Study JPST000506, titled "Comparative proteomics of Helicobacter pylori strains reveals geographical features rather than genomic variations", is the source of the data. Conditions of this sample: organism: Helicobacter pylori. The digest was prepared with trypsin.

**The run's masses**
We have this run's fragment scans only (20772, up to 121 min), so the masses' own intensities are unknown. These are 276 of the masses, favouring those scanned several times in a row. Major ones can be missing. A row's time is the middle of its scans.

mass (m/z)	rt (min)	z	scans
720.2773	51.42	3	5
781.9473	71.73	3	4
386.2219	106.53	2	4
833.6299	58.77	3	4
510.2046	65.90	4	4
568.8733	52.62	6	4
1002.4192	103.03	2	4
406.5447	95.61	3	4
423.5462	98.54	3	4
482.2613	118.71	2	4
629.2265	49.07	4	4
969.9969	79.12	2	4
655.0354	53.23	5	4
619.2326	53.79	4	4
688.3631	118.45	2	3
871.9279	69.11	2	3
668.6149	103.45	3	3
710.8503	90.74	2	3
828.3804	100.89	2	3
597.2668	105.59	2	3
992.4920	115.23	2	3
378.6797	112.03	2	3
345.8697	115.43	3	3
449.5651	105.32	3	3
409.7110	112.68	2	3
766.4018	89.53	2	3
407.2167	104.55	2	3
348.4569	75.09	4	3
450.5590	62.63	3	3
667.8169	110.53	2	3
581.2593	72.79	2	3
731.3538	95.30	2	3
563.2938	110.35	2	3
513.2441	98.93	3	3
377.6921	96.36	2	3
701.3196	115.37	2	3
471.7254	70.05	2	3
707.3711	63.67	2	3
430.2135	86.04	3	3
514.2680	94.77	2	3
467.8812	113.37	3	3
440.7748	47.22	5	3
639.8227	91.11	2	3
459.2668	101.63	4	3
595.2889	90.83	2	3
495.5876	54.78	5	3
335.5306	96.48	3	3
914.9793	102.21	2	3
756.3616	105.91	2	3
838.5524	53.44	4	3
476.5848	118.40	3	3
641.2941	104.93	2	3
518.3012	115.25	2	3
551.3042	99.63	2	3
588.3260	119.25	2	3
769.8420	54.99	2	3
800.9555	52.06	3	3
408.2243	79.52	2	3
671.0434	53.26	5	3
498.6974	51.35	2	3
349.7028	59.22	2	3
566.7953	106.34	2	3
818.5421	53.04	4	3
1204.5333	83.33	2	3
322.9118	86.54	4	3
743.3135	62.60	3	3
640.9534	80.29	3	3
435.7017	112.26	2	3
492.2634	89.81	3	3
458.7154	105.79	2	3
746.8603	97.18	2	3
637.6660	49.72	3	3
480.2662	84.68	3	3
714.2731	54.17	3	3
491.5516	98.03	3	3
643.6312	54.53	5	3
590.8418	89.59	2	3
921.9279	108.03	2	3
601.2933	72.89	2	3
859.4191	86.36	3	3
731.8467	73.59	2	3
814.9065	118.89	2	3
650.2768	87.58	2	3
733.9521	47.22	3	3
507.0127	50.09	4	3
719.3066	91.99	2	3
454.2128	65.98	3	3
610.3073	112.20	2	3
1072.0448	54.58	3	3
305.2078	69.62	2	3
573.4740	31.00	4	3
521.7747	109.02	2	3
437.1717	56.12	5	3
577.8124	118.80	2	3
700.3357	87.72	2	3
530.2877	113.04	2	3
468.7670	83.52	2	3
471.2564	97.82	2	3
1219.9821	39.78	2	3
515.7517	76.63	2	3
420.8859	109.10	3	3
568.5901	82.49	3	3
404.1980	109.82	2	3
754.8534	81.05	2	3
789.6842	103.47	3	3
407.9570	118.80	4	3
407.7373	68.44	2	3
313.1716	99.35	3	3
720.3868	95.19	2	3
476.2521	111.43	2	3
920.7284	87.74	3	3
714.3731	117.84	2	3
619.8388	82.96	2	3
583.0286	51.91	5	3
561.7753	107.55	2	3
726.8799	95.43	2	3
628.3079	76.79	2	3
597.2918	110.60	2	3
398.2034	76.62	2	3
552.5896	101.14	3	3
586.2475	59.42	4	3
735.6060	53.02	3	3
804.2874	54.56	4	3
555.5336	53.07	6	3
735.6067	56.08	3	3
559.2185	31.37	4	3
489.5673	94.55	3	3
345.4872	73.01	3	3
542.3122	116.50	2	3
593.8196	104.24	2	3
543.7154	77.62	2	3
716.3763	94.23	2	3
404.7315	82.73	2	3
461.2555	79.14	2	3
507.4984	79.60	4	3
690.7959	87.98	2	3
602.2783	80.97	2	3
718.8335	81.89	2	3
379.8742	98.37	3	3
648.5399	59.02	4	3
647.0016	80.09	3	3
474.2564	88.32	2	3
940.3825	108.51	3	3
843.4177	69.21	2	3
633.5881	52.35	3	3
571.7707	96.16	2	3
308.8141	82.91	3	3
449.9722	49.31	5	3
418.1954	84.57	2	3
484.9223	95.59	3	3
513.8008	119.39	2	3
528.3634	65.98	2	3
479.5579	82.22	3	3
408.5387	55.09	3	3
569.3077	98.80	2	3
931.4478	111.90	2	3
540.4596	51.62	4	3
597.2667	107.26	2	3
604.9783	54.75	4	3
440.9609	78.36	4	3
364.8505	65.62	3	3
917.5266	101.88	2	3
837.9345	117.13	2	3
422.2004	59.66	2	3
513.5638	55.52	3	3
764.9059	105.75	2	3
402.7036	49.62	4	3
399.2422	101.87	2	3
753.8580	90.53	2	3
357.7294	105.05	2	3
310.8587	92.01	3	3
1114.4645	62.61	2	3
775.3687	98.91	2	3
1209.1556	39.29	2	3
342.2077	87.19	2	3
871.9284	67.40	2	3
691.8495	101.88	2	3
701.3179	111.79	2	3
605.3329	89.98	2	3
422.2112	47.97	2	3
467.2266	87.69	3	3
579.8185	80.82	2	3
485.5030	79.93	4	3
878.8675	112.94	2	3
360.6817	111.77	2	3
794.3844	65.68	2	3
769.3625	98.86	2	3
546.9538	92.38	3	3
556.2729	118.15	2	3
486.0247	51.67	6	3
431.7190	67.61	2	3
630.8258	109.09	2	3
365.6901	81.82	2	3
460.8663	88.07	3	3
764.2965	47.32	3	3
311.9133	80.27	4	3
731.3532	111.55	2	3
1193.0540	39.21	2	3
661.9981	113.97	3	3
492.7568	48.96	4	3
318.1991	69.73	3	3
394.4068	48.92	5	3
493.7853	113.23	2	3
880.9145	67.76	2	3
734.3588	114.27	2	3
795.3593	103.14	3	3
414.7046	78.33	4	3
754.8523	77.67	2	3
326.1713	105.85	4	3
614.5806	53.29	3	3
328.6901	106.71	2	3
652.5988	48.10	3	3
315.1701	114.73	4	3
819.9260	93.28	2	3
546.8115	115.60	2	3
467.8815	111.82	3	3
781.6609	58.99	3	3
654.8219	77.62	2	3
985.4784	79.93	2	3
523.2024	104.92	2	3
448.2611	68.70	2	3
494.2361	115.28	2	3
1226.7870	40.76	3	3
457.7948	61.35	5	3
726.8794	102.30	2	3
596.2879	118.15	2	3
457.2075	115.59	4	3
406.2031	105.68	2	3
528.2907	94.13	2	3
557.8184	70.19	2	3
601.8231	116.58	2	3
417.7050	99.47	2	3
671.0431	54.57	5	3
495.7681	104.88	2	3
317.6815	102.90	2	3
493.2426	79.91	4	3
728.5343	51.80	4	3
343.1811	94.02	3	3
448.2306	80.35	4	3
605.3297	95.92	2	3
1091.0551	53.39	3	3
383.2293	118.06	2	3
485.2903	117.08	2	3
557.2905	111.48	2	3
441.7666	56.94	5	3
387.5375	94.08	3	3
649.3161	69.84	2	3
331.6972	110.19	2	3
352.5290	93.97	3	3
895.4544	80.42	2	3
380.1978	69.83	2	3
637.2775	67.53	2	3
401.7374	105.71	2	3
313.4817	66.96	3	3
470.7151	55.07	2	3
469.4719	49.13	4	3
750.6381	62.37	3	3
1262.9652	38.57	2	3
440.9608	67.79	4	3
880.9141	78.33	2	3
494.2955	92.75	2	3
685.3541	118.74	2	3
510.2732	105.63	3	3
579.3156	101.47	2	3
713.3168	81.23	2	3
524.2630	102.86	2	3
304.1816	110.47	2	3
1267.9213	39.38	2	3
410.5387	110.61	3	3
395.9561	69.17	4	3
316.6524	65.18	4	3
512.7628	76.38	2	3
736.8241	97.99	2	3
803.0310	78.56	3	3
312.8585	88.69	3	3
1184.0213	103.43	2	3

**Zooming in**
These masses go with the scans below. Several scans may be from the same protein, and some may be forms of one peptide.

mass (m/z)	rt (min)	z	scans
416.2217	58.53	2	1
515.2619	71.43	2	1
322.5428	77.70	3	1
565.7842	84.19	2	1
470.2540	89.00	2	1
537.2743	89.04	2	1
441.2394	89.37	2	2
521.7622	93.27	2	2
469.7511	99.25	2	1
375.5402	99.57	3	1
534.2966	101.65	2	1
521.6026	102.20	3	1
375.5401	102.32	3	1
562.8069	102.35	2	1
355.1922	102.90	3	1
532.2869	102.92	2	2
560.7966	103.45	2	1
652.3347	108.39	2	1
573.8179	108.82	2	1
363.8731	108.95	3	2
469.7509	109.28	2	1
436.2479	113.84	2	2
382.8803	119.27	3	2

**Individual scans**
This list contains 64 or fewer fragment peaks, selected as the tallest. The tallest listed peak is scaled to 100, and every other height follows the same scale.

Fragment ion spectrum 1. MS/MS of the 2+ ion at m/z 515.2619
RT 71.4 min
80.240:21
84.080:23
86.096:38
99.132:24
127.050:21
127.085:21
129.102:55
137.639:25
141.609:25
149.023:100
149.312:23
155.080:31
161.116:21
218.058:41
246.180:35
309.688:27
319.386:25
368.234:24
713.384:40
Ions assigned: no ion series assigned
Top candidate: not identified

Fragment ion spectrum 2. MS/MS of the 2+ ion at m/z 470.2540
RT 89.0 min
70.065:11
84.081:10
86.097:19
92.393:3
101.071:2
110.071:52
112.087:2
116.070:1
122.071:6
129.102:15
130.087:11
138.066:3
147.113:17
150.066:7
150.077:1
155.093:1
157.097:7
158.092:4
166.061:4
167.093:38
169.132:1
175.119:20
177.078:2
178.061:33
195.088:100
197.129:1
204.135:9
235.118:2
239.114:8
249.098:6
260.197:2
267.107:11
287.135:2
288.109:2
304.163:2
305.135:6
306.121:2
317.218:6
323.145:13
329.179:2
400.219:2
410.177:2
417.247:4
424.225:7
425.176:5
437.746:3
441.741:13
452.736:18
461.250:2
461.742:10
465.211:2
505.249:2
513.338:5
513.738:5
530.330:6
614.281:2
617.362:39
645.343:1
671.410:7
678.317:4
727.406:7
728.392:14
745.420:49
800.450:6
Ions assigned:
* 175.119 = y1
* 304.163 = y2
* 417.247 = y3
* 530.330 = y4
* 617.362 = y5
* 745.420 = y6
* 441.741 = y7 2+
* 195.088 = b2
* 323.145 = b3
* 410.177 = b4
* 158.092 = y1-NH3
* 287.135 = y2-NH3
* 400.219 = y3-NH3
* 727.406 = y6-H2O
* 728.392 = y6-NH3
* 177.078 = b2-H2O
* 305.135 = b3-H2O
* 306.121 = b3-NH3
* 505.249 = b5-H2O
* 167.093 = a2
* 461.250 = parent-H2O 2+
* 461.742 = parent-NH3 2+
* 329.179 = internal QSL
* 86.097 = imm L/I
* 101.071 = imm Q
* 110.071 = imm H
* 112.087 = imm R-NH3
Top candidate: GHQSLIER
Assignment confidence: 99%
Source protein: Pantothenate synthetase (panC, A0A6F8E888)

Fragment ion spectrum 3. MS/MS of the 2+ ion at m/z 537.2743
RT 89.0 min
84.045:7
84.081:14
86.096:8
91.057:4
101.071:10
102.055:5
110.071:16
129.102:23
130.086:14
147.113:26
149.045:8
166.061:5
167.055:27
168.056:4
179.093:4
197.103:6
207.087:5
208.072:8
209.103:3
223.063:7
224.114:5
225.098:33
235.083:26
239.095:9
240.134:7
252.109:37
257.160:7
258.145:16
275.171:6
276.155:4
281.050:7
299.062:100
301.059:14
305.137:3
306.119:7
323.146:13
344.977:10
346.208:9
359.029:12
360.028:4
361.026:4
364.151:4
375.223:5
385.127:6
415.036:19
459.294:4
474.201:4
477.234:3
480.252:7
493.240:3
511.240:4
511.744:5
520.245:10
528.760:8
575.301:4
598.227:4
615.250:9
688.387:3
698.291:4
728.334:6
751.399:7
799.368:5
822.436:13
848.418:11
Ions assigned:
* 147.113 = y1
* 275.171 = y2
* 346.208 = y3
* 459.294 = y4
* 751.399 = y6
* 822.436 = y7
* 480.252 = y8 2+
* 252.109 = b2
* 323.146 = b3
* 615.250 = b5
* 728.334 = b6
* 799.368 = b7
* 129.102 = y1-H2O
* 130.086 = y1-NH3
* 257.160 = y2-H2O
* 258.145 = y2-NH3
* 235.083 = b2-NH3
* 305.137 = b3-H2O
* 306.119 = b3-NH3
* 598.227 = b5-NH3
* 224.114 = a2
* 528.760 = parent-NH3 2+
* 364.151 = internal AYE
* 477.234 = internal AYEI
* 84.045 = imm E-H2O
* 84.081 = imm K-NH3
* 86.096 = imm L/I
* 101.071 = imm Q
* 102.055 = imm E
* 110.071 = imm H
Top candidate: NHAYEIAQK
Assignment confidence: 99%
Source protein: Phosphoribosylamine--glycine ligase (purD, Q9ZK07)
Probable second peptide in the scan: SHC[Carbamidomethyl]IAEVEK [z=2] - b2 225.098, y2 276.155, y3 375.223, b3 385.127, y5 575.301, y6 688.387, b6 698.291, y7 848.418

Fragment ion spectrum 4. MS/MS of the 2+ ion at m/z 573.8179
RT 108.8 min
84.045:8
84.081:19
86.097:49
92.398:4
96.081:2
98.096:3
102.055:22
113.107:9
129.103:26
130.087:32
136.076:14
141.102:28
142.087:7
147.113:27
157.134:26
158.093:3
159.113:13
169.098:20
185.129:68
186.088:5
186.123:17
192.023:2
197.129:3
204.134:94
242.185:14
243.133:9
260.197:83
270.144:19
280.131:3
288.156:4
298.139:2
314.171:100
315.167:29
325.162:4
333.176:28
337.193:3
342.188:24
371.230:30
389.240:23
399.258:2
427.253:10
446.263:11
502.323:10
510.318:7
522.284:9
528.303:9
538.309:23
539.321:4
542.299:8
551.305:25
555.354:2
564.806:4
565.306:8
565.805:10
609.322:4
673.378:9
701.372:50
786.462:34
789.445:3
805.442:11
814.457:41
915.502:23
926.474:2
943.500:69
Ions assigned:
* 204.134 = y1
* 333.176 = y2
* 446.263 = y3
* 609.322 = y4
* 805.442 = y6
* 186.088 = b2
* 342.188 = b3
* 538.309 = b5
* 701.372 = b6
* 814.457 = b7
* 943.500 = b8
* 186.123 = y1-H2O
* 315.167 = y2-H2O
* 325.162 = b3-NH3
* 926.474 = b8-NH3
* 158.093 = a2
* 510.318 = a5
* 673.378 = a6
* 786.462 = a7
* 915.502 = a8
* 564.806 = parent-H2O 2+
* 565.306 = parent-NH3 2+
* 84.045 = imm E-H2O
* 86.097 = imm L/I
* 102.055 = imm E
* 136.076 = imm Y
* 565.805 = parent-NH3 2+ isotope
Top candidate: NARPVYLEK[Carbamidomethyl]
Assignment confidence: 70%
Source protein: Superoxide dismutase [Fe] (sodB, Q9ZKE6), if the peptide is right

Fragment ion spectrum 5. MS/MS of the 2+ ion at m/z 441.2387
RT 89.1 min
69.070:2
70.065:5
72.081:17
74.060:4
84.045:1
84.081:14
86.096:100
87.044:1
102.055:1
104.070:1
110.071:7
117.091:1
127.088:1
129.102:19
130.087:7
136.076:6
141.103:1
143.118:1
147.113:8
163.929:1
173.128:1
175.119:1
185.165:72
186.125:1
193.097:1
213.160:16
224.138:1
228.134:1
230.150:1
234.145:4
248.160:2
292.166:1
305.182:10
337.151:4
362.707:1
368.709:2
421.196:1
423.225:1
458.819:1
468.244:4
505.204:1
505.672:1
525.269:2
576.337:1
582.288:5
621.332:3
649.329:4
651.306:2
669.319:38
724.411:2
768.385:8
Ions assigned:
* 147.113 = y1
* 248.160 = y2
* 305.182 = y3
* 468.244 = y4
* 525.269 = y5
* 582.288 = y6
* 669.319 = y7
* 768.385 = y8
* 213.160 = b2
* 129.102 = y1-H2O
* 130.087 = y1-NH3
* 230.150 = y2-H2O
* 651.306 = y7-H2O
* 185.165 = a2
* 72.081 = imm V
* 74.060 = imm T
* 84.081 = imm K-NH3
* 86.096 = imm L/I
* 136.076 = imm Y
Top candidate: IVSGGYGTK
Assignment confidence: 99%
Source protein: 2-oxoacid:acceptor oxidoreductase family protein (oorC, A0A0J8K0E3)

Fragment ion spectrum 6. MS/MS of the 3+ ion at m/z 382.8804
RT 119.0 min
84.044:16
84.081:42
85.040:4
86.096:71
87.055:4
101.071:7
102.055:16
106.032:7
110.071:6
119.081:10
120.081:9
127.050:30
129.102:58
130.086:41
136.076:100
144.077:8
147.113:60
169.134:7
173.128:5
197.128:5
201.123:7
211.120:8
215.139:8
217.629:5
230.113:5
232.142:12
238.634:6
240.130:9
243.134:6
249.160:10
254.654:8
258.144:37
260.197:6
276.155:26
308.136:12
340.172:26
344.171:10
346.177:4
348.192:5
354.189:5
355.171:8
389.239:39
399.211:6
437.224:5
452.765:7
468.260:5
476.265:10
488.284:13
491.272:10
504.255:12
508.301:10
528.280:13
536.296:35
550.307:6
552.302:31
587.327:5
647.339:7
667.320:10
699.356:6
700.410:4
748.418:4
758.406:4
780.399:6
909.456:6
Ions assigned:
* 147.113 = y1
* 276.155 = y2
* 389.239 = y3
* 552.302 = y4
* 748.418 = y6
* 452.765 = y7 2+
* 488.284 = y8 2+
* 399.211 = b3
* 129.102 = y1-H2O
* 130.086 = y1-NH3
* 258.144 = y2-H2O
* 144.077 = a1
* 169.134 = internal PV-CO
* 197.128 = internal PV
* 215.139 = internal LE-CO
* 243.134 = internal LE
* 84.044 = imm E-H2O
* 84.081 = imm K-NH3
* 86.096 = imm L/I
* 87.055 = imm N
* 102.055 = imm E
* 136.076 = imm Y
Top candidate: [Carbamidomethyl]-NARPVYLEK
Assignment confidence: 85%
Source protein: Superoxide dismutase [Fe] (sodB, Q9ZKE6)

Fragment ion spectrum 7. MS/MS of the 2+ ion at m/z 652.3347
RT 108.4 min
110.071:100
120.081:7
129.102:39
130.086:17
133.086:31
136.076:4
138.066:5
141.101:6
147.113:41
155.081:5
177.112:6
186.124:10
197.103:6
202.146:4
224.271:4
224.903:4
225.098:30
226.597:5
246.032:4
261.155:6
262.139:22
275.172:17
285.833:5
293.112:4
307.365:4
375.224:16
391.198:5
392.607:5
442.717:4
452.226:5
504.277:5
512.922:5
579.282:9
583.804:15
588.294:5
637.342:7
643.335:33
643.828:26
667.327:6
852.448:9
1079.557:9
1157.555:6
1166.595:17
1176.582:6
Ions assigned:
* 147.113 = y1
* 262.139 = y2
* 375.224 = y3
* 667.327 = y5
* 852.448 = y6
* 1079.557 = y8
* 1166.595 = y9
* 583.804 = y9 2+
* 225.098 = b2
* 452.226 = b4
* 637.342 = b5
* 1157.555 = b9
* 579.282 = b9 2+
* 129.102 = y1-H2O
* 130.086 = y1-NH3
* 197.103 = a2
* 643.335 = parent-H2O 2+
* 643.828 = parent-NH3 2+
* 293.112 = internal YE
* 110.071 = imm H
* 136.076 = imm Y
Top candidate: HSNIK[Carbamidomethyl]YELDK
Assignment confidence: 90%
Source protein: Inorganic pyrophosphatase (ppa, P56153)

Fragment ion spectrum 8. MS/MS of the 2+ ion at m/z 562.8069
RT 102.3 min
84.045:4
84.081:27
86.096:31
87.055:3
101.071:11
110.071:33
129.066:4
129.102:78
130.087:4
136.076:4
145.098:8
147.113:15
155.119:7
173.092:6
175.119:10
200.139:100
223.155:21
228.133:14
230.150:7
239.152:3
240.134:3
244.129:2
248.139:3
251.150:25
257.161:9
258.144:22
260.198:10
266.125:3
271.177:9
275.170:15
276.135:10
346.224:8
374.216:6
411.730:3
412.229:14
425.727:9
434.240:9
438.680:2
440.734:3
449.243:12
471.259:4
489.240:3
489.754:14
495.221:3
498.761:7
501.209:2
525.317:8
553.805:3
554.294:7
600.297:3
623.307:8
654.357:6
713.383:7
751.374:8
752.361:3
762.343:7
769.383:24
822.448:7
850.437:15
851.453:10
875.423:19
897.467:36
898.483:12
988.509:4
Ions assigned:
* 147.113 = y1
* 275.170 = y2
* 412.229 = y3
* 525.317 = y4
* 654.357 = y5
* 769.383 = y6
* 897.467 = y7
* 449.243 = y7 2+
* 228.133 = b2
* 471.259 = b4
* 600.297 = b5
* 713.383 = b6
* 850.437 = b7
* 425.727 = b7 2+
* 489.754 = b8 2+
* 129.102 = y1-H2O
* 130.087 = y1-NH3
* 257.161 = y2-H2O
* 258.144 = y2-NH3
* 751.374 = y6-H2O
* 752.361 = y6-NH3
* 440.734 = y7-NH3 2+
* 87.055 = a1
* 200.139 = a2
* 822.448 = a7
* 553.805 = parent-H2O 2+
* 554.294 = parent-NH3 2+
* 223.155 = internal LH-CO
* 244.129 = internal KD
* 251.150 = internal LH
* 266.125 = internal HQ
* 495.221 = internal DELH
* 84.045 = imm E-H2O
* 84.081 = imm K-NH3
* 86.096 = imm L/I
* 101.071 = imm Q
* 110.071 = imm H
Top candidate: [Carbamidomethyl]-GLKDELHQK
Assignment confidence: 65%
Source protein: Citrate synthase (gltA, P56062), if the peptide is right

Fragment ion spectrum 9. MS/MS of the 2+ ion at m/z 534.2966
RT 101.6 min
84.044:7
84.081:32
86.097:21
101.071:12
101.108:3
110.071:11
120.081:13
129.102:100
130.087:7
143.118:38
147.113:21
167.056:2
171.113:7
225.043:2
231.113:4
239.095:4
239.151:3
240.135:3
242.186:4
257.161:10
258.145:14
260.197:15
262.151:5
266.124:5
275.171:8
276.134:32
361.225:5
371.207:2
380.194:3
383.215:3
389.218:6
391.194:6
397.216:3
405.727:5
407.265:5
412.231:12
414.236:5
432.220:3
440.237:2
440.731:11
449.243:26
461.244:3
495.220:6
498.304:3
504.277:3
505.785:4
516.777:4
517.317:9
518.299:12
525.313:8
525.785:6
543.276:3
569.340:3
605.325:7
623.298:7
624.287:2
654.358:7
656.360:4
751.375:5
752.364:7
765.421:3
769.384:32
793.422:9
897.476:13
Ions assigned:
* 147.113 = y1
* 275.171 = y2
* 412.231 = y3
* 525.313 = y4
* 654.358 = y5
* 769.384 = y6
* 897.476 = y7
* 449.243 = y7 2+
* 505.785 = y8 2+
* 171.113 = b2
* 414.236 = b4
* 543.276 = b5
* 656.360 = b6
* 793.422 = b7
* 397.216 = b7 2+
* 461.244 = b8 2+
* 129.102 = y1-H2O
* 130.087 = y1-NH3
* 257.161 = y2-H2O
* 258.145 = y2-NH3
* 751.375 = y6-H2O
* 752.364 = y6-NH3
* 440.237 = y7-H2O 2+
* 440.731 = y7-NH3 2+
* 143.118 = a2
* 765.421 = a7
* 525.785 = parent-NH3 2+
* 242.186 = internal LK
* 266.124 = internal HQ
* 380.194 = internal ELH
* 495.220 = internal DELH
* 84.044 = imm E-H2O
* 84.081 = imm K-NH3
* 86.097 = imm L/I
* 101.071 = imm Q
* 101.108 = imm K
* 110.071 = imm H
Top candidate: GLKDELHQK
Assignment confidence: 99%
Source protein: Citrate synthase (gltA, P56062)

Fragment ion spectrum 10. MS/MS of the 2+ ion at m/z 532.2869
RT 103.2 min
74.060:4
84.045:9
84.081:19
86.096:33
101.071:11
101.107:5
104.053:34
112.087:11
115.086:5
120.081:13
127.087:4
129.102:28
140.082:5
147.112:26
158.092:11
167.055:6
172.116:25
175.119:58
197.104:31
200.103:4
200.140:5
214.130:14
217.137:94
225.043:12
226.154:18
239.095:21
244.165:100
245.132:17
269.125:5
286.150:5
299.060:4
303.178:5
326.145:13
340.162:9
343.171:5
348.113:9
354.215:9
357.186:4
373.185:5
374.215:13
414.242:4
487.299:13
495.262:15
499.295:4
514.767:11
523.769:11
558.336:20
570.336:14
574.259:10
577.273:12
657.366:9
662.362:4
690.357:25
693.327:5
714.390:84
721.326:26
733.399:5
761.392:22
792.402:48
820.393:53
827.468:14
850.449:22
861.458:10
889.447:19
Ions assigned:
* 175.119 = y1
* 303.178 = y2
* 374.215 = y3
* 487.299 = y4
* 558.336 = y5
* 850.449 = y7
* 214.130 = b2
* 343.171 = b3
* 577.273 = b5
* 690.357 = b6
* 761.392 = b7
* 889.447 = b8
* 158.092 = y1-NH3
* 286.150 = y2-NH3
* 357.186 = y3-NH3
* 495.262 = y8-NH3 2+
* 197.104 = b2-NH3
* 326.145 = b3-NH3
* 662.362 = a6
* 733.399 = a7
* 861.458 = a8
* 523.769 = parent-NH3 2+
* 84.045 = imm E-H2O
* 86.096 = imm L/I
* 101.071 = imm Q
* 112.087 = imm R-NH3
Top candidate: GREYALAQR
Assignment confidence: 99%
Source protein: Phosphoribosylamine--glycine ligase (purD, Q9ZK07)

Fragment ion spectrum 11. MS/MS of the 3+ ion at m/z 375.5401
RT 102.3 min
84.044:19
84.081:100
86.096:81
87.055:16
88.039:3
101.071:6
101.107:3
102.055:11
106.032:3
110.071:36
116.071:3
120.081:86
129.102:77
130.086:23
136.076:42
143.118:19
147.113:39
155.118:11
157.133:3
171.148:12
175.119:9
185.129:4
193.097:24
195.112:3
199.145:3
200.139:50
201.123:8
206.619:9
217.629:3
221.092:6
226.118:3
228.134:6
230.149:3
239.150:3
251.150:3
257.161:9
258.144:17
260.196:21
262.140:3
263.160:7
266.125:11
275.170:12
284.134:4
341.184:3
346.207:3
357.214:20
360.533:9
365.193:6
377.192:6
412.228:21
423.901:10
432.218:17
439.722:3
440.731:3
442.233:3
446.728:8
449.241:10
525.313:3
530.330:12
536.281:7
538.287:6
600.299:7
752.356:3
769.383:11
Against scan 9, the neutral mass is about 57.02 Da heavier. The peaks in common include that scan's y1, y2, y3, y4, y6 and y7 2+. Moved by the same mass: scan 9's b2 to 228.134, b5 to 600.299.
Ions assigned:
* 147.113 = y1
* 275.170 = y2
* 412.228 = y3
* 206.619 = y3 2+
* 525.313 = y4
* 263.160 = y4 2+
* 769.383 = y6
* 449.241 = y7 2+
* 228.134 = b2
* 600.299 = b5
* 129.102 = y1-H2O
* 130.086 = y1-NH3
* 257.161 = y2-H2O
* 258.144 = y2-NH3
* 752.356 = y6-NH3
* 440.731 = y7-NH3 2+
* 87.055 = a1
* 200.139 = a2
* 357.214 = internal LKD
* 84.044 = imm E-H2O
* 84.081 = imm K-NH3
* 86.096 = imm L/I
* 88.039 = imm D
* 101.071 = imm Q
* 101.107 = imm K
* 102.055 = imm E
* 110.071 = imm H
Top candidate: [Carbamidomethyl]-GLKDELHQK
Assignment confidence: 60%
Source protein: Citrate synthase (gltA, P56062), if the peptide is right

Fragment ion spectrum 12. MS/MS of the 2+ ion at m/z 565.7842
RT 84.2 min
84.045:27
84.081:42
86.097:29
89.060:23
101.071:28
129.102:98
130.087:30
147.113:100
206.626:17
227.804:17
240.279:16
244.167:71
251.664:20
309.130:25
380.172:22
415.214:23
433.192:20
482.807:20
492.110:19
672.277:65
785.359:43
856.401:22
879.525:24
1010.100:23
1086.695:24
Against scan 3, the neutral mass is about 57.02 Da heavier. Recurring here: scan 3's y1. Moved by the same mass: scan 3's b2 to 309.130, b3 to 380.172, b5 to 672.277, b6 to 785.359, b7 to 856.401.
Ions assigned:
* 147.113 = y1
* 309.130 = b2
* 380.172 = b3
* 672.277 = b5
* 785.359 = b6
* 856.401 = b7
* 129.102 = y1-H2O
* 130.087 = y1-NH3
* 84.045 = imm E-H2O
* 84.081 = imm K-NH3
* 86.097 = imm L/I
* 101.071 = imm Q
Top candidate: [Carbamidomethyl]-NHAYEIAQK
Assignment confidence: 55%
Next best: NH[Carbamidomethyl]AYEIAQK, probability 20%
Source protein: Phosphoribosylamine--glycine ligase (purD, Q9ZK07), if the peptide is right

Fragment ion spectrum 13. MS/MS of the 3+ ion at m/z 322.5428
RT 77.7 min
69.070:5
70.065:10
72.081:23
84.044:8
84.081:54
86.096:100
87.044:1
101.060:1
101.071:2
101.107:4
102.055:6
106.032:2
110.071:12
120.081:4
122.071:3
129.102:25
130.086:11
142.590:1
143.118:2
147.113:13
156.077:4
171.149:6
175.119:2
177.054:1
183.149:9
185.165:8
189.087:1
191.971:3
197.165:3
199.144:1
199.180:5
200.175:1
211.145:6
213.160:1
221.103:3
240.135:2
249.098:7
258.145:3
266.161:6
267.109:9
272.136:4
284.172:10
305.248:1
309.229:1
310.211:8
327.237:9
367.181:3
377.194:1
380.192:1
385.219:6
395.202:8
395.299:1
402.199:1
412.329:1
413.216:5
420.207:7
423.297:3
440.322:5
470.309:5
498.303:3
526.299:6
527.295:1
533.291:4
Ions assigned:
* 147.113 = y1
* 284.172 = y2
* 142.590 = y2 2+
* 413.216 = y3
* 526.299 = y4
* 327.237 = b3
* 440.322 = b4
* 129.102 = y1-H2O
* 130.086 = y1-NH3
* 266.161 = y2-H2O
* 395.202 = y3-H2O
* 211.145 = b2-NH3
* 309.229 = b3-H2O
* 310.211 = b3-NH3
* 423.297 = b4-NH3
* 101.107 = a1
* 200.175 = a2
* 412.329 = a4
* 171.149 = internal VV-CO
* 185.165 = internal VI-CO
* 199.144 = internal VV
* 213.160 = internal VI
* 249.098 = internal EH-H2O
* 267.109 = internal EH
* 380.192 = internal IEH
* 72.081 = imm V
* 84.044 = imm E-H2O
* 84.081 = imm K-NH3
* 86.096 = imm L/I
* 102.055 = imm E
* 110.071 = imm H
Top candidate: KVVIIEHK
Assignment confidence: 99%
Source protein: Peptidoglycan DD-metalloendopeptidase family protein (F7218_05210, A0A7K1P0R6)

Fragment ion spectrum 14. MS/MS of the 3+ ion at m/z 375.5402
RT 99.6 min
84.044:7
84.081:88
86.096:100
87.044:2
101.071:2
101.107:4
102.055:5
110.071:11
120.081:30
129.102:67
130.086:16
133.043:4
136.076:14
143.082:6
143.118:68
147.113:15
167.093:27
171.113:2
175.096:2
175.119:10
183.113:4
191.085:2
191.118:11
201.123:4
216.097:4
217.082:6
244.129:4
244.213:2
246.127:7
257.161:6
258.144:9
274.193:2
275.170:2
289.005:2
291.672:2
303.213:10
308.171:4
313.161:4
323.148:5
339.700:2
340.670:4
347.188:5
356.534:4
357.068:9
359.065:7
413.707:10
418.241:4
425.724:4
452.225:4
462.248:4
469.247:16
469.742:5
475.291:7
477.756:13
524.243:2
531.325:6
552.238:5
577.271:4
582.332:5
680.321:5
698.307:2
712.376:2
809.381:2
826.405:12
Relative to scan 9, the neutral mass is about 57.02 Da heavier. Recurring here: scan 9's b2, y1 and y2. Shifted by that mass, divided by the ion's charge: that scan's b7 2+ to 425.724, y3 to 469.247, y4 to 582.332, y6 to 826.405, y7 2+ to 477.756.
Ions assigned:
* 147.113 = y1
* 275.170 = y2
* 469.247 = y3
* 582.332 = y4
* 291.672 = y4 2+
* 826.405 = y6
* 413.707 = y6 2+
* 477.756 = y7 2+
* 356.534 = y8 3+
* 171.113 = b2
* 425.724 = b7 2+
* 129.102 = y1-H2O
* 130.086 = y1-NH3
* 257.161 = y2-H2O
* 258.144 = y2-NH3
* 452.225 = y3-NH3
* 347.188 = y5-H2O 2+
* 809.381 = y6-NH3
* 143.118 = a2
* 244.129 = internal KD
* 308.171 = internal LH[Carbamidomethyl]
* 323.148 = internal H[Carbamidomethyl]Q
* 552.238 = internal DELH[Carbamidomethyl]
* 84.044 = imm E-H2O
* 84.081 = imm K-NH3
* 86.096 = imm L/I
* 101.071 = imm Q
* 101.107 = imm K
* 102.055 = imm E
* 110.071 = imm H
Top candidate: GLKDELH[Carbamidomethyl]QK
Assignment confidence: 75%
Source protein: Citrate synthase (gltA, P56062), if the peptide is right

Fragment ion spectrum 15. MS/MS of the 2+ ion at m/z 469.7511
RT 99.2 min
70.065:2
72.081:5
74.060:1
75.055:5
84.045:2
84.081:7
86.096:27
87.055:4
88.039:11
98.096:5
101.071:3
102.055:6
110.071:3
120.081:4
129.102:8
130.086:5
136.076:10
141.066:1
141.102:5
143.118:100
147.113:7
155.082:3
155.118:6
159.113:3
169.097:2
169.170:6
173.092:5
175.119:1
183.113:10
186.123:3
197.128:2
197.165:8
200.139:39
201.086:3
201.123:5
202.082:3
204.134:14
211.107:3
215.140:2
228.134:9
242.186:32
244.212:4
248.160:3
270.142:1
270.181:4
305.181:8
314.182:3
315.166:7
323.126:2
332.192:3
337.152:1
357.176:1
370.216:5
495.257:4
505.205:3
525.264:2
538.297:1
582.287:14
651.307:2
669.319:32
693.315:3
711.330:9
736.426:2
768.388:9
Relative to scan 5, this peptide measures about 57.02 Da heavier. Recurring here: scan 5's y1, y2, y3, y5, y6, y7 and y8. Moved by the same mass: that scan's b2 to 270.181.
Ions assigned:
* 147.113 = y1
* 248.160 = y2
* 305.181 = y3
* 525.264 = y5
* 582.287 = y6
* 669.319 = y7
* 768.388 = y8
* 270.181 = b2
* 129.102 = y1-H2O
* 130.086 = y1-NH3
* 651.307 = y7-H2O
* 143.118 = a1
* 242.186 = a2
* 202.082 = internal SGG
* 72.081 = imm V
* 74.060 = imm T
* 84.081 = imm K-NH3
* 86.096 = imm L/I
* 136.076 = imm Y
Top candidate: [Carbamidomethyl]-IVSGGYGTK
Assignment confidence: 90%
Source protein: 2-oxoacid:acceptor oxidoreductase family protein (oorC, A0A0J8K0E3)

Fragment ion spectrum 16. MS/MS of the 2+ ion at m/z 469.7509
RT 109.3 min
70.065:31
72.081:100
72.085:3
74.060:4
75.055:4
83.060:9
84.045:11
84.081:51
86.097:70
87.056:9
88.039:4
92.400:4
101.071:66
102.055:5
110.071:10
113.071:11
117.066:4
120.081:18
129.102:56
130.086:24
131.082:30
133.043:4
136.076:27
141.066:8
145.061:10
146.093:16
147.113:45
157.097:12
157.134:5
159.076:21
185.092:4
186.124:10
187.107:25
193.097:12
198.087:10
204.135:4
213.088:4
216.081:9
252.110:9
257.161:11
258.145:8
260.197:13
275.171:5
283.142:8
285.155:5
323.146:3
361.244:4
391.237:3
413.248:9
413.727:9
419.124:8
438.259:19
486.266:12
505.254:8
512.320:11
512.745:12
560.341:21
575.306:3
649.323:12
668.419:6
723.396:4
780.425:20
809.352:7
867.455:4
Ions assigned:
* 147.113 = y1
* 260.197 = y2
* 361.244 = y3
* 560.341 = y5
* 723.396 = y6
* 780.425 = y7
* 867.455 = y8
* 159.076 = b2
* 129.102 = y1-H2O
* 130.086 = y1-NH3
* 141.066 = b2-H2O
* 198.087 = b3-H2O
* 131.082 = a2
* 74.060 = imm T
* 84.045 = imm Q-NH3
* 84.081 = imm K-NH3
* 86.097 = imm L/I
* 101.071 = imm Q
* 136.076 = imm Y
Top candidate: ASGYAQTLK
Assignment confidence: 99%
Source protein: Polyprenyl synthetase family protein (HGK51_04505, A0ABD7CD91)

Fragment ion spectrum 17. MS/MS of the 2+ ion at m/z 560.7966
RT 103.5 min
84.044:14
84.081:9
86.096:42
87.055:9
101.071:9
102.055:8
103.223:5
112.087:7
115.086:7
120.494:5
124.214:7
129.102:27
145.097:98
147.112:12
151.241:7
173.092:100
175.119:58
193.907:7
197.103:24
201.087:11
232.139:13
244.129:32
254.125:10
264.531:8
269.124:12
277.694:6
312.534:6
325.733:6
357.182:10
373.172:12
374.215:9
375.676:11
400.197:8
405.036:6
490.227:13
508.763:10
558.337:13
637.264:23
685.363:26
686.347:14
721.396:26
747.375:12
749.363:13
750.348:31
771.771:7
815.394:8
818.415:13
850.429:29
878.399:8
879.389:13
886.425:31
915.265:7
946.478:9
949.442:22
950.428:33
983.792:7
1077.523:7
Against scan 10, the neutral mass is about 57.02 Da heavier. Recurring here: that scan's y1, y3, y5 and y7. Moved by the same mass: scan 10's b3 to 400.197, b6 to 747.375, b7 to 818.415, b8 to 946.478.
Ions assigned:
* 175.119 = y1
* 374.215 = y3
* 558.337 = y5
* 721.396 = y6
* 850.429 = y7
* 400.197 = b3
* 747.375 = b6
* 818.415 = b7
* 946.478 = b8
* 357.182 = y3-NH3
* 254.125 = b2-NH3
* 87.055 = a1
* 84.044 = imm E-H2O
* 86.096 = imm L/I
* 101.071 = imm Q
* 102.055 = imm E
* 112.087 = imm R-NH3
Top candidate: [Carbamidomethyl]-GREYALAQR
Assignment confidence: 55%
Source protein: Phosphoribosylamine--glycine ligase (purD, Q9ZK07), if the peptide is right

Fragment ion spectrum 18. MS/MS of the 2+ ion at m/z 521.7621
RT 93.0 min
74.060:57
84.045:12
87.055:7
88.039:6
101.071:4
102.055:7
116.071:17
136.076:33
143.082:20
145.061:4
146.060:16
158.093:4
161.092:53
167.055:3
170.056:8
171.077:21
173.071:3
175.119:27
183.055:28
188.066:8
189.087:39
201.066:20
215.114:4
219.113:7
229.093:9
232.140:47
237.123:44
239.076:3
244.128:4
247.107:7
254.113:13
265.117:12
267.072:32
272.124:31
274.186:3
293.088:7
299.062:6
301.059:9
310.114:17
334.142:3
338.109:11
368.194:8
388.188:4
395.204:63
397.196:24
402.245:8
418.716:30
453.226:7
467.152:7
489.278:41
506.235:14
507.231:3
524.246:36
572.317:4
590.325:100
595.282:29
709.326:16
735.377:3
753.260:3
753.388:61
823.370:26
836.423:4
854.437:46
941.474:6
Ions assigned:
* 175.119 = y1
* 274.186 = y2
* 402.245 = y3
* 489.278 = y4
* 590.325 = y5
* 753.388 = y6
* 854.437 = y7
* 941.474 = y8
* 189.087 = b2
* 158.093 = y1-NH3
* 572.317 = y5-H2O
* 735.377 = y6-H2O
* 368.194 = y6-H2O 2+
* 836.423 = y7-H2O
* 418.716 = y7-H2O 2+
* 171.077 = b2-H2O
* 272.124 = b3-H2O
* 74.060 = a1
* 161.092 = a2
* 237.123 = internal TY-CO
* 247.107 = internal TY-H2O
* 265.117 = internal TY
* 84.045 = imm Q-NH3
* 101.071 = imm Q
* 136.076 = imm Y
Top candidate: TSTYTSQVR
Assignment confidence: 99%
Source protein: 2-oxoacid:acceptor oxidoreductase family protein (oorC, A0A0J8K0E3)

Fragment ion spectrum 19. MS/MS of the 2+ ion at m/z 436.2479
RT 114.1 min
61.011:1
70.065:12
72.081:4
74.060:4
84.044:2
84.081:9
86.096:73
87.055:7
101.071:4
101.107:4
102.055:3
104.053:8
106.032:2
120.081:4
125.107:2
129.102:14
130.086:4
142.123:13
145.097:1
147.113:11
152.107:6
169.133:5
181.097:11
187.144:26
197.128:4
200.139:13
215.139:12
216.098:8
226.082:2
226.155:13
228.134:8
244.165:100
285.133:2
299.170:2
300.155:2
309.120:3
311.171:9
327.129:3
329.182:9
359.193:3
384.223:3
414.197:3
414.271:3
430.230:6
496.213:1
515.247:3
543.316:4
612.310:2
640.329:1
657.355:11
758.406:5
Ions assigned:
* 147.113 = y1
* 244.165 = y2
* 359.193 = y3
* 430.230 = y4
* 543.316 = y5
* 657.355 = y6
* 758.406 = y7
* 215.139 = b2
* 329.182 = b3
* 129.102 = y1-H2O
* 130.086 = y1-NH3
* 226.155 = y2-H2O
* 640.329 = y6-NH3
* 197.128 = b2-H2O
* 311.171 = b3-H2O
* 187.144 = a2
* 200.139 = internal NI-CO
* 216.098 = internal TN
* 228.134 = internal NI
* 299.170 = internal NIA
* 300.155 = internal IAD
* 414.197 = internal NIAD
* 70.065 = imm P
* 74.060 = imm T
* 84.081 = imm K-NH3
* 86.096 = imm L/I
* 87.055 = imm N
* 101.107 = imm K
Top candidate: LTNIADPK
Assignment confidence: 99%
Source protein: Outer membrane protein (EGM89_02955, A0AB74KRL0)

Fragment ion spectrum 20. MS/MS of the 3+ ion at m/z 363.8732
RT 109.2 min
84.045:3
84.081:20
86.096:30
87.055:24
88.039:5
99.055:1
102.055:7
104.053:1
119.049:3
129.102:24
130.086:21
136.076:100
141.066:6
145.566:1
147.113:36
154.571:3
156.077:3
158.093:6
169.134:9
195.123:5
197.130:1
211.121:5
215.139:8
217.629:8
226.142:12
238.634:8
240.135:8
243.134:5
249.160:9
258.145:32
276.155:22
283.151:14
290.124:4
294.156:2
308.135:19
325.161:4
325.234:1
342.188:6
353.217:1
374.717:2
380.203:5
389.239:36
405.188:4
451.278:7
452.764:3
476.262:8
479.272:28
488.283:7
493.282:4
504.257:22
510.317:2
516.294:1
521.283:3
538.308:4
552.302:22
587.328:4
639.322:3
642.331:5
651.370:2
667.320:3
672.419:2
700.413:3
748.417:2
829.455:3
Compared with scan 6, this peptide measures about 57.02 Da lighter. The peaks in common include that scan's y1, y2, y3, y4, y6, y7 2+ and y8 2+. Moved by the same mass: that scan's b3 to 342.188.
Ions assigned:
* 147.113 = y1
* 276.155 = y2
* 389.239 = y3
* 195.123 = y3 2+
* 552.302 = y4
* 651.370 = y5
* 748.417 = y6
* 374.717 = y6 2+
* 452.764 = y7 2+
* 488.283 = y8 2+
* 342.188 = b3
* 538.308 = b5
* 129.102 = y1-H2O
* 130.086 = y1-NH3
* 258.145 = y2-H2O
* 325.161 = b3-NH3
* 211.121 = b4-H2O 2+
* 521.283 = b5-NH3
* 87.055 = a1
* 158.093 = a2
* 510.317 = a5
* 169.134 = internal PV-CO
* 197.130 = internal PV
* 215.139 = internal LE-CO
* 243.134 = internal LE
* 516.294 = internal RPVY
* 84.045 = imm E-H2O
* 84.081 = imm K-NH3
* 86.096 = imm L/I
* 102.055 = imm E
* 136.076 = imm Y
Top candidate: NARPVYLEK
Assignment confidence: 99%
Source protein: Superoxide dismutase [Fe] (sodB, Q9ZKE6)

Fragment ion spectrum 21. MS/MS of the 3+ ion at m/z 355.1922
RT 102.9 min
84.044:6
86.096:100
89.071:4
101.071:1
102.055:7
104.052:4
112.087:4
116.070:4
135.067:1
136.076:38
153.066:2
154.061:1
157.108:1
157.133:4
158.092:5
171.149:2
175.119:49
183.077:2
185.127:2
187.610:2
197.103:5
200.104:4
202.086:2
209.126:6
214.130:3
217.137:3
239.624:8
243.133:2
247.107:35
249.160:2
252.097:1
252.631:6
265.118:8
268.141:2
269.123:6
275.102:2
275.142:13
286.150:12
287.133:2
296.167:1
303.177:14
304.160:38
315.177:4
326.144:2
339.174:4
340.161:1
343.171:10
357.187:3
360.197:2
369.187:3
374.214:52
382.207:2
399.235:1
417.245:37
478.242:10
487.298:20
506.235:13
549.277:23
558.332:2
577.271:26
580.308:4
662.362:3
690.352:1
Same neutral mass as scan 10, in a different charge state and at about the same time. Recurring here: scan 10's b3, b5, b6, y1, y2, y3, y4 and y5.
Ions assigned:
* 175.119 = y1
* 303.177 = y2
* 374.214 = y3
* 187.610 = y3 2+
* 487.298 = y4
* 558.332 = y5
* 214.130 = b2
* 343.171 = b3
* 506.235 = b4
* 577.271 = b5
* 690.352 = b6
* 157.108 = y1-H2O
* 158.092 = y1-NH3
* 286.150 = y2-NH3
* 357.187 = y3-NH3
* 197.103 = b2-NH3
* 326.144 = b3-NH3
* 315.177 = a3
* 478.242 = a4
* 549.277 = a5
* 662.362 = a6
* 157.133 = internal AL-CO
* 185.127 = internal AL
* 200.104 = internal AQ
* 84.044 = imm E-H2O
* 86.096 = imm L/I
* 101.071 = imm Q
* 102.055 = imm E
* 112.087 = imm R-NH3
* 136.076 = imm Y
Top candidate: GREYALAQR
Assignment confidence: 99%
Source protein: Phosphoribosylamine--glycine ligase (purD, Q9ZK07)

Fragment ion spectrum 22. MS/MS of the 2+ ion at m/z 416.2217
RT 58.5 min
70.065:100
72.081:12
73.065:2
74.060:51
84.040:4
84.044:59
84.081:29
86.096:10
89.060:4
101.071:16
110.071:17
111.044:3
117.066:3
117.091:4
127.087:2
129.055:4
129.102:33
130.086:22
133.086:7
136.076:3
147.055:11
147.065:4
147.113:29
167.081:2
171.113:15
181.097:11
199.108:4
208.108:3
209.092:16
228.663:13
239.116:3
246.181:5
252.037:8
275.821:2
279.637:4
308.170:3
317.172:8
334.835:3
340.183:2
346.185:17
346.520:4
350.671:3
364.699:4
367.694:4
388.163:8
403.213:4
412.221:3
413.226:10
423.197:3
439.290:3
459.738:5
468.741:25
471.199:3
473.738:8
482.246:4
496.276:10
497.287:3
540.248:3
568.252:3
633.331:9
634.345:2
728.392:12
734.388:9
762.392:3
Ions assigned:
* 147.113 = y1
* 246.181 = y2
* 496.276 = y4
* 633.331 = y5
* 317.172 = y5 2+
* 734.388 = y6
* 367.694 = y6 2+
* 199.108 = b2
* 423.197 = b4
* 129.102 = y1-H2O
* 130.086 = y1-NH3
* 181.097 = b2-H2O
* 568.252 = b5-H2O
* 171.113 = a2
* 308.170 = a3
* 388.163 = internal HSY
* 70.065 = imm P
* 72.081 = imm V
* 74.060 = imm T
* 84.081 = imm K-NH3
* 110.071 = imm H
* 136.076 = imm Y
Top candidate: PTHSYVK
Assignment confidence: 99%
Source protein: Inorganic pyrophosphatase (ppa, P56153)

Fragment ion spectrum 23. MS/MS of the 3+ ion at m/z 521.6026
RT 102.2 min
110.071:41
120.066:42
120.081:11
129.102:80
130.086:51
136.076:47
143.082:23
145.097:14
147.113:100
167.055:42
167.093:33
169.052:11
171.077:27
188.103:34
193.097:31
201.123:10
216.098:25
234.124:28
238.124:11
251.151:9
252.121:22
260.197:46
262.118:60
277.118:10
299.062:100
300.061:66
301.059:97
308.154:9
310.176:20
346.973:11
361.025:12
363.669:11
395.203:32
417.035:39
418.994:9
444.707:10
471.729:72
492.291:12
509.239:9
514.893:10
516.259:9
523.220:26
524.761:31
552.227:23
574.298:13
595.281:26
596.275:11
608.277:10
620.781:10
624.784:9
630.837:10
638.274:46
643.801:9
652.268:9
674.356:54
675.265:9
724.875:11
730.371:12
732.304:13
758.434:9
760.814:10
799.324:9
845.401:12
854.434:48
Ions assigned:
* 147.113 = y1
* 260.197 = y2
* 854.434 = y7
* 524.761 = y8 2+
* 574.298 = y9 2+
* 630.837 = y10 2+
* 674.356 = y11 2+
* 724.875 = y12 2+
* 216.098 = b2
* 129.102 = y1-H2O
* 130.086 = y1-NH3
* 608.277 = b10-NH3 2+
* 188.103 = a2
* 110.071 = imm H
Top candidate: NTSIVH[Carbamidomethyl]HQEEALK
Assignment confidence: 70%
Source protein: Phosphoribosylamine--glycine ligase (purD, Q9ZK07), if the peptide is right

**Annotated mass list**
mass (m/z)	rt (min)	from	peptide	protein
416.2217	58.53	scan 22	PTHSYVK	ppa
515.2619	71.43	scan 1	unlabelled	-
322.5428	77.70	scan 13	KVVIIEHK	Peptidoglycan DD-metalloendopeptidase family protein (A0A7K1P0R6)
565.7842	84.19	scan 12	[Carbamidomethyl]-NHAYEIAQK (uncertain)	purD, if the peptide is right
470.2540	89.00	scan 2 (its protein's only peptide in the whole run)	GHQSLIER	panC (rests on one peptide)
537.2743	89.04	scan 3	NHAYEIAQK	purD
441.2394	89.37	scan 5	IVSGGYGTK	oorC
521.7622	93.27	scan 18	TSTYTSQVR	oorC
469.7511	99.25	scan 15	[Carbamidomethyl]-IVSGGYGTK	oorC
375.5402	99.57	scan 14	GLKDELH[Carbamidomethyl]QK (uncertain)	gltA, if the peptide is right
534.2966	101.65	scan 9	GLKDELHQK	gltA
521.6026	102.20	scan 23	NTSIVH[Carbamidomethyl]HQEEALK (uncertain)	purD, if the peptide is right
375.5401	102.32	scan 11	[Carbamidomethyl]-GLKDELHQK (uncertain)	gltA, if the peptide is right
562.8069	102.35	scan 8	[Carbamidomethyl]-GLKDELHQK (uncertain)	gltA, if the peptide is right
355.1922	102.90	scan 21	GREYALAQR	purD
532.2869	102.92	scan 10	GREYALAQR	purD
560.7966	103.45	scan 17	[Carbamidomethyl]-GREYALAQR (uncertain)	purD, if the peptide is right
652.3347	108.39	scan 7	HSNIK[Carbamidomethyl]YELDK	ppa
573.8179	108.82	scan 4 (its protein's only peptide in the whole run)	NARPVYLEK[Carbamidomethyl] (uncertain)	sodB, if the peptide is right (rests on one peptide)
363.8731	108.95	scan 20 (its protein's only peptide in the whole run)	NARPVYLEK	sodB (rests on one peptide)
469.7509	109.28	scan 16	ASGYAQTLK	Polyprenyl synthetase family protein (A0ABD7CD91)
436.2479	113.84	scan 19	LTNIADPK	Outer membrane protein (A0AB74KRL0)
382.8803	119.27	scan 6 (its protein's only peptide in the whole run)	[Carbamidomethyl]-NARPVYLEK	sodB (rests on one peptide)

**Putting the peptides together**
- Scans 3, 10 and 21: 2 peptides of Phosphoribosylamine--glycine ligase (purD, Q9ZK07). These scans cover residues 16-24 and 393-401 of its 424 residues. Scans 12, 17 and 23 may belong here too.
- Scans 5, 15 and 18: 2 peptides of 2-oxoacid:acceptor oxidoreductase family protein (oorC, A0A0J8K0E3). These scans cover residues 27-44 of its 184 residues.
- Scans 7 and 22: 2 peptides of Inorganic pyrophosphatase (ppa, P56153). These scans cover residues 24-33 and 114-120 of its 173 residues.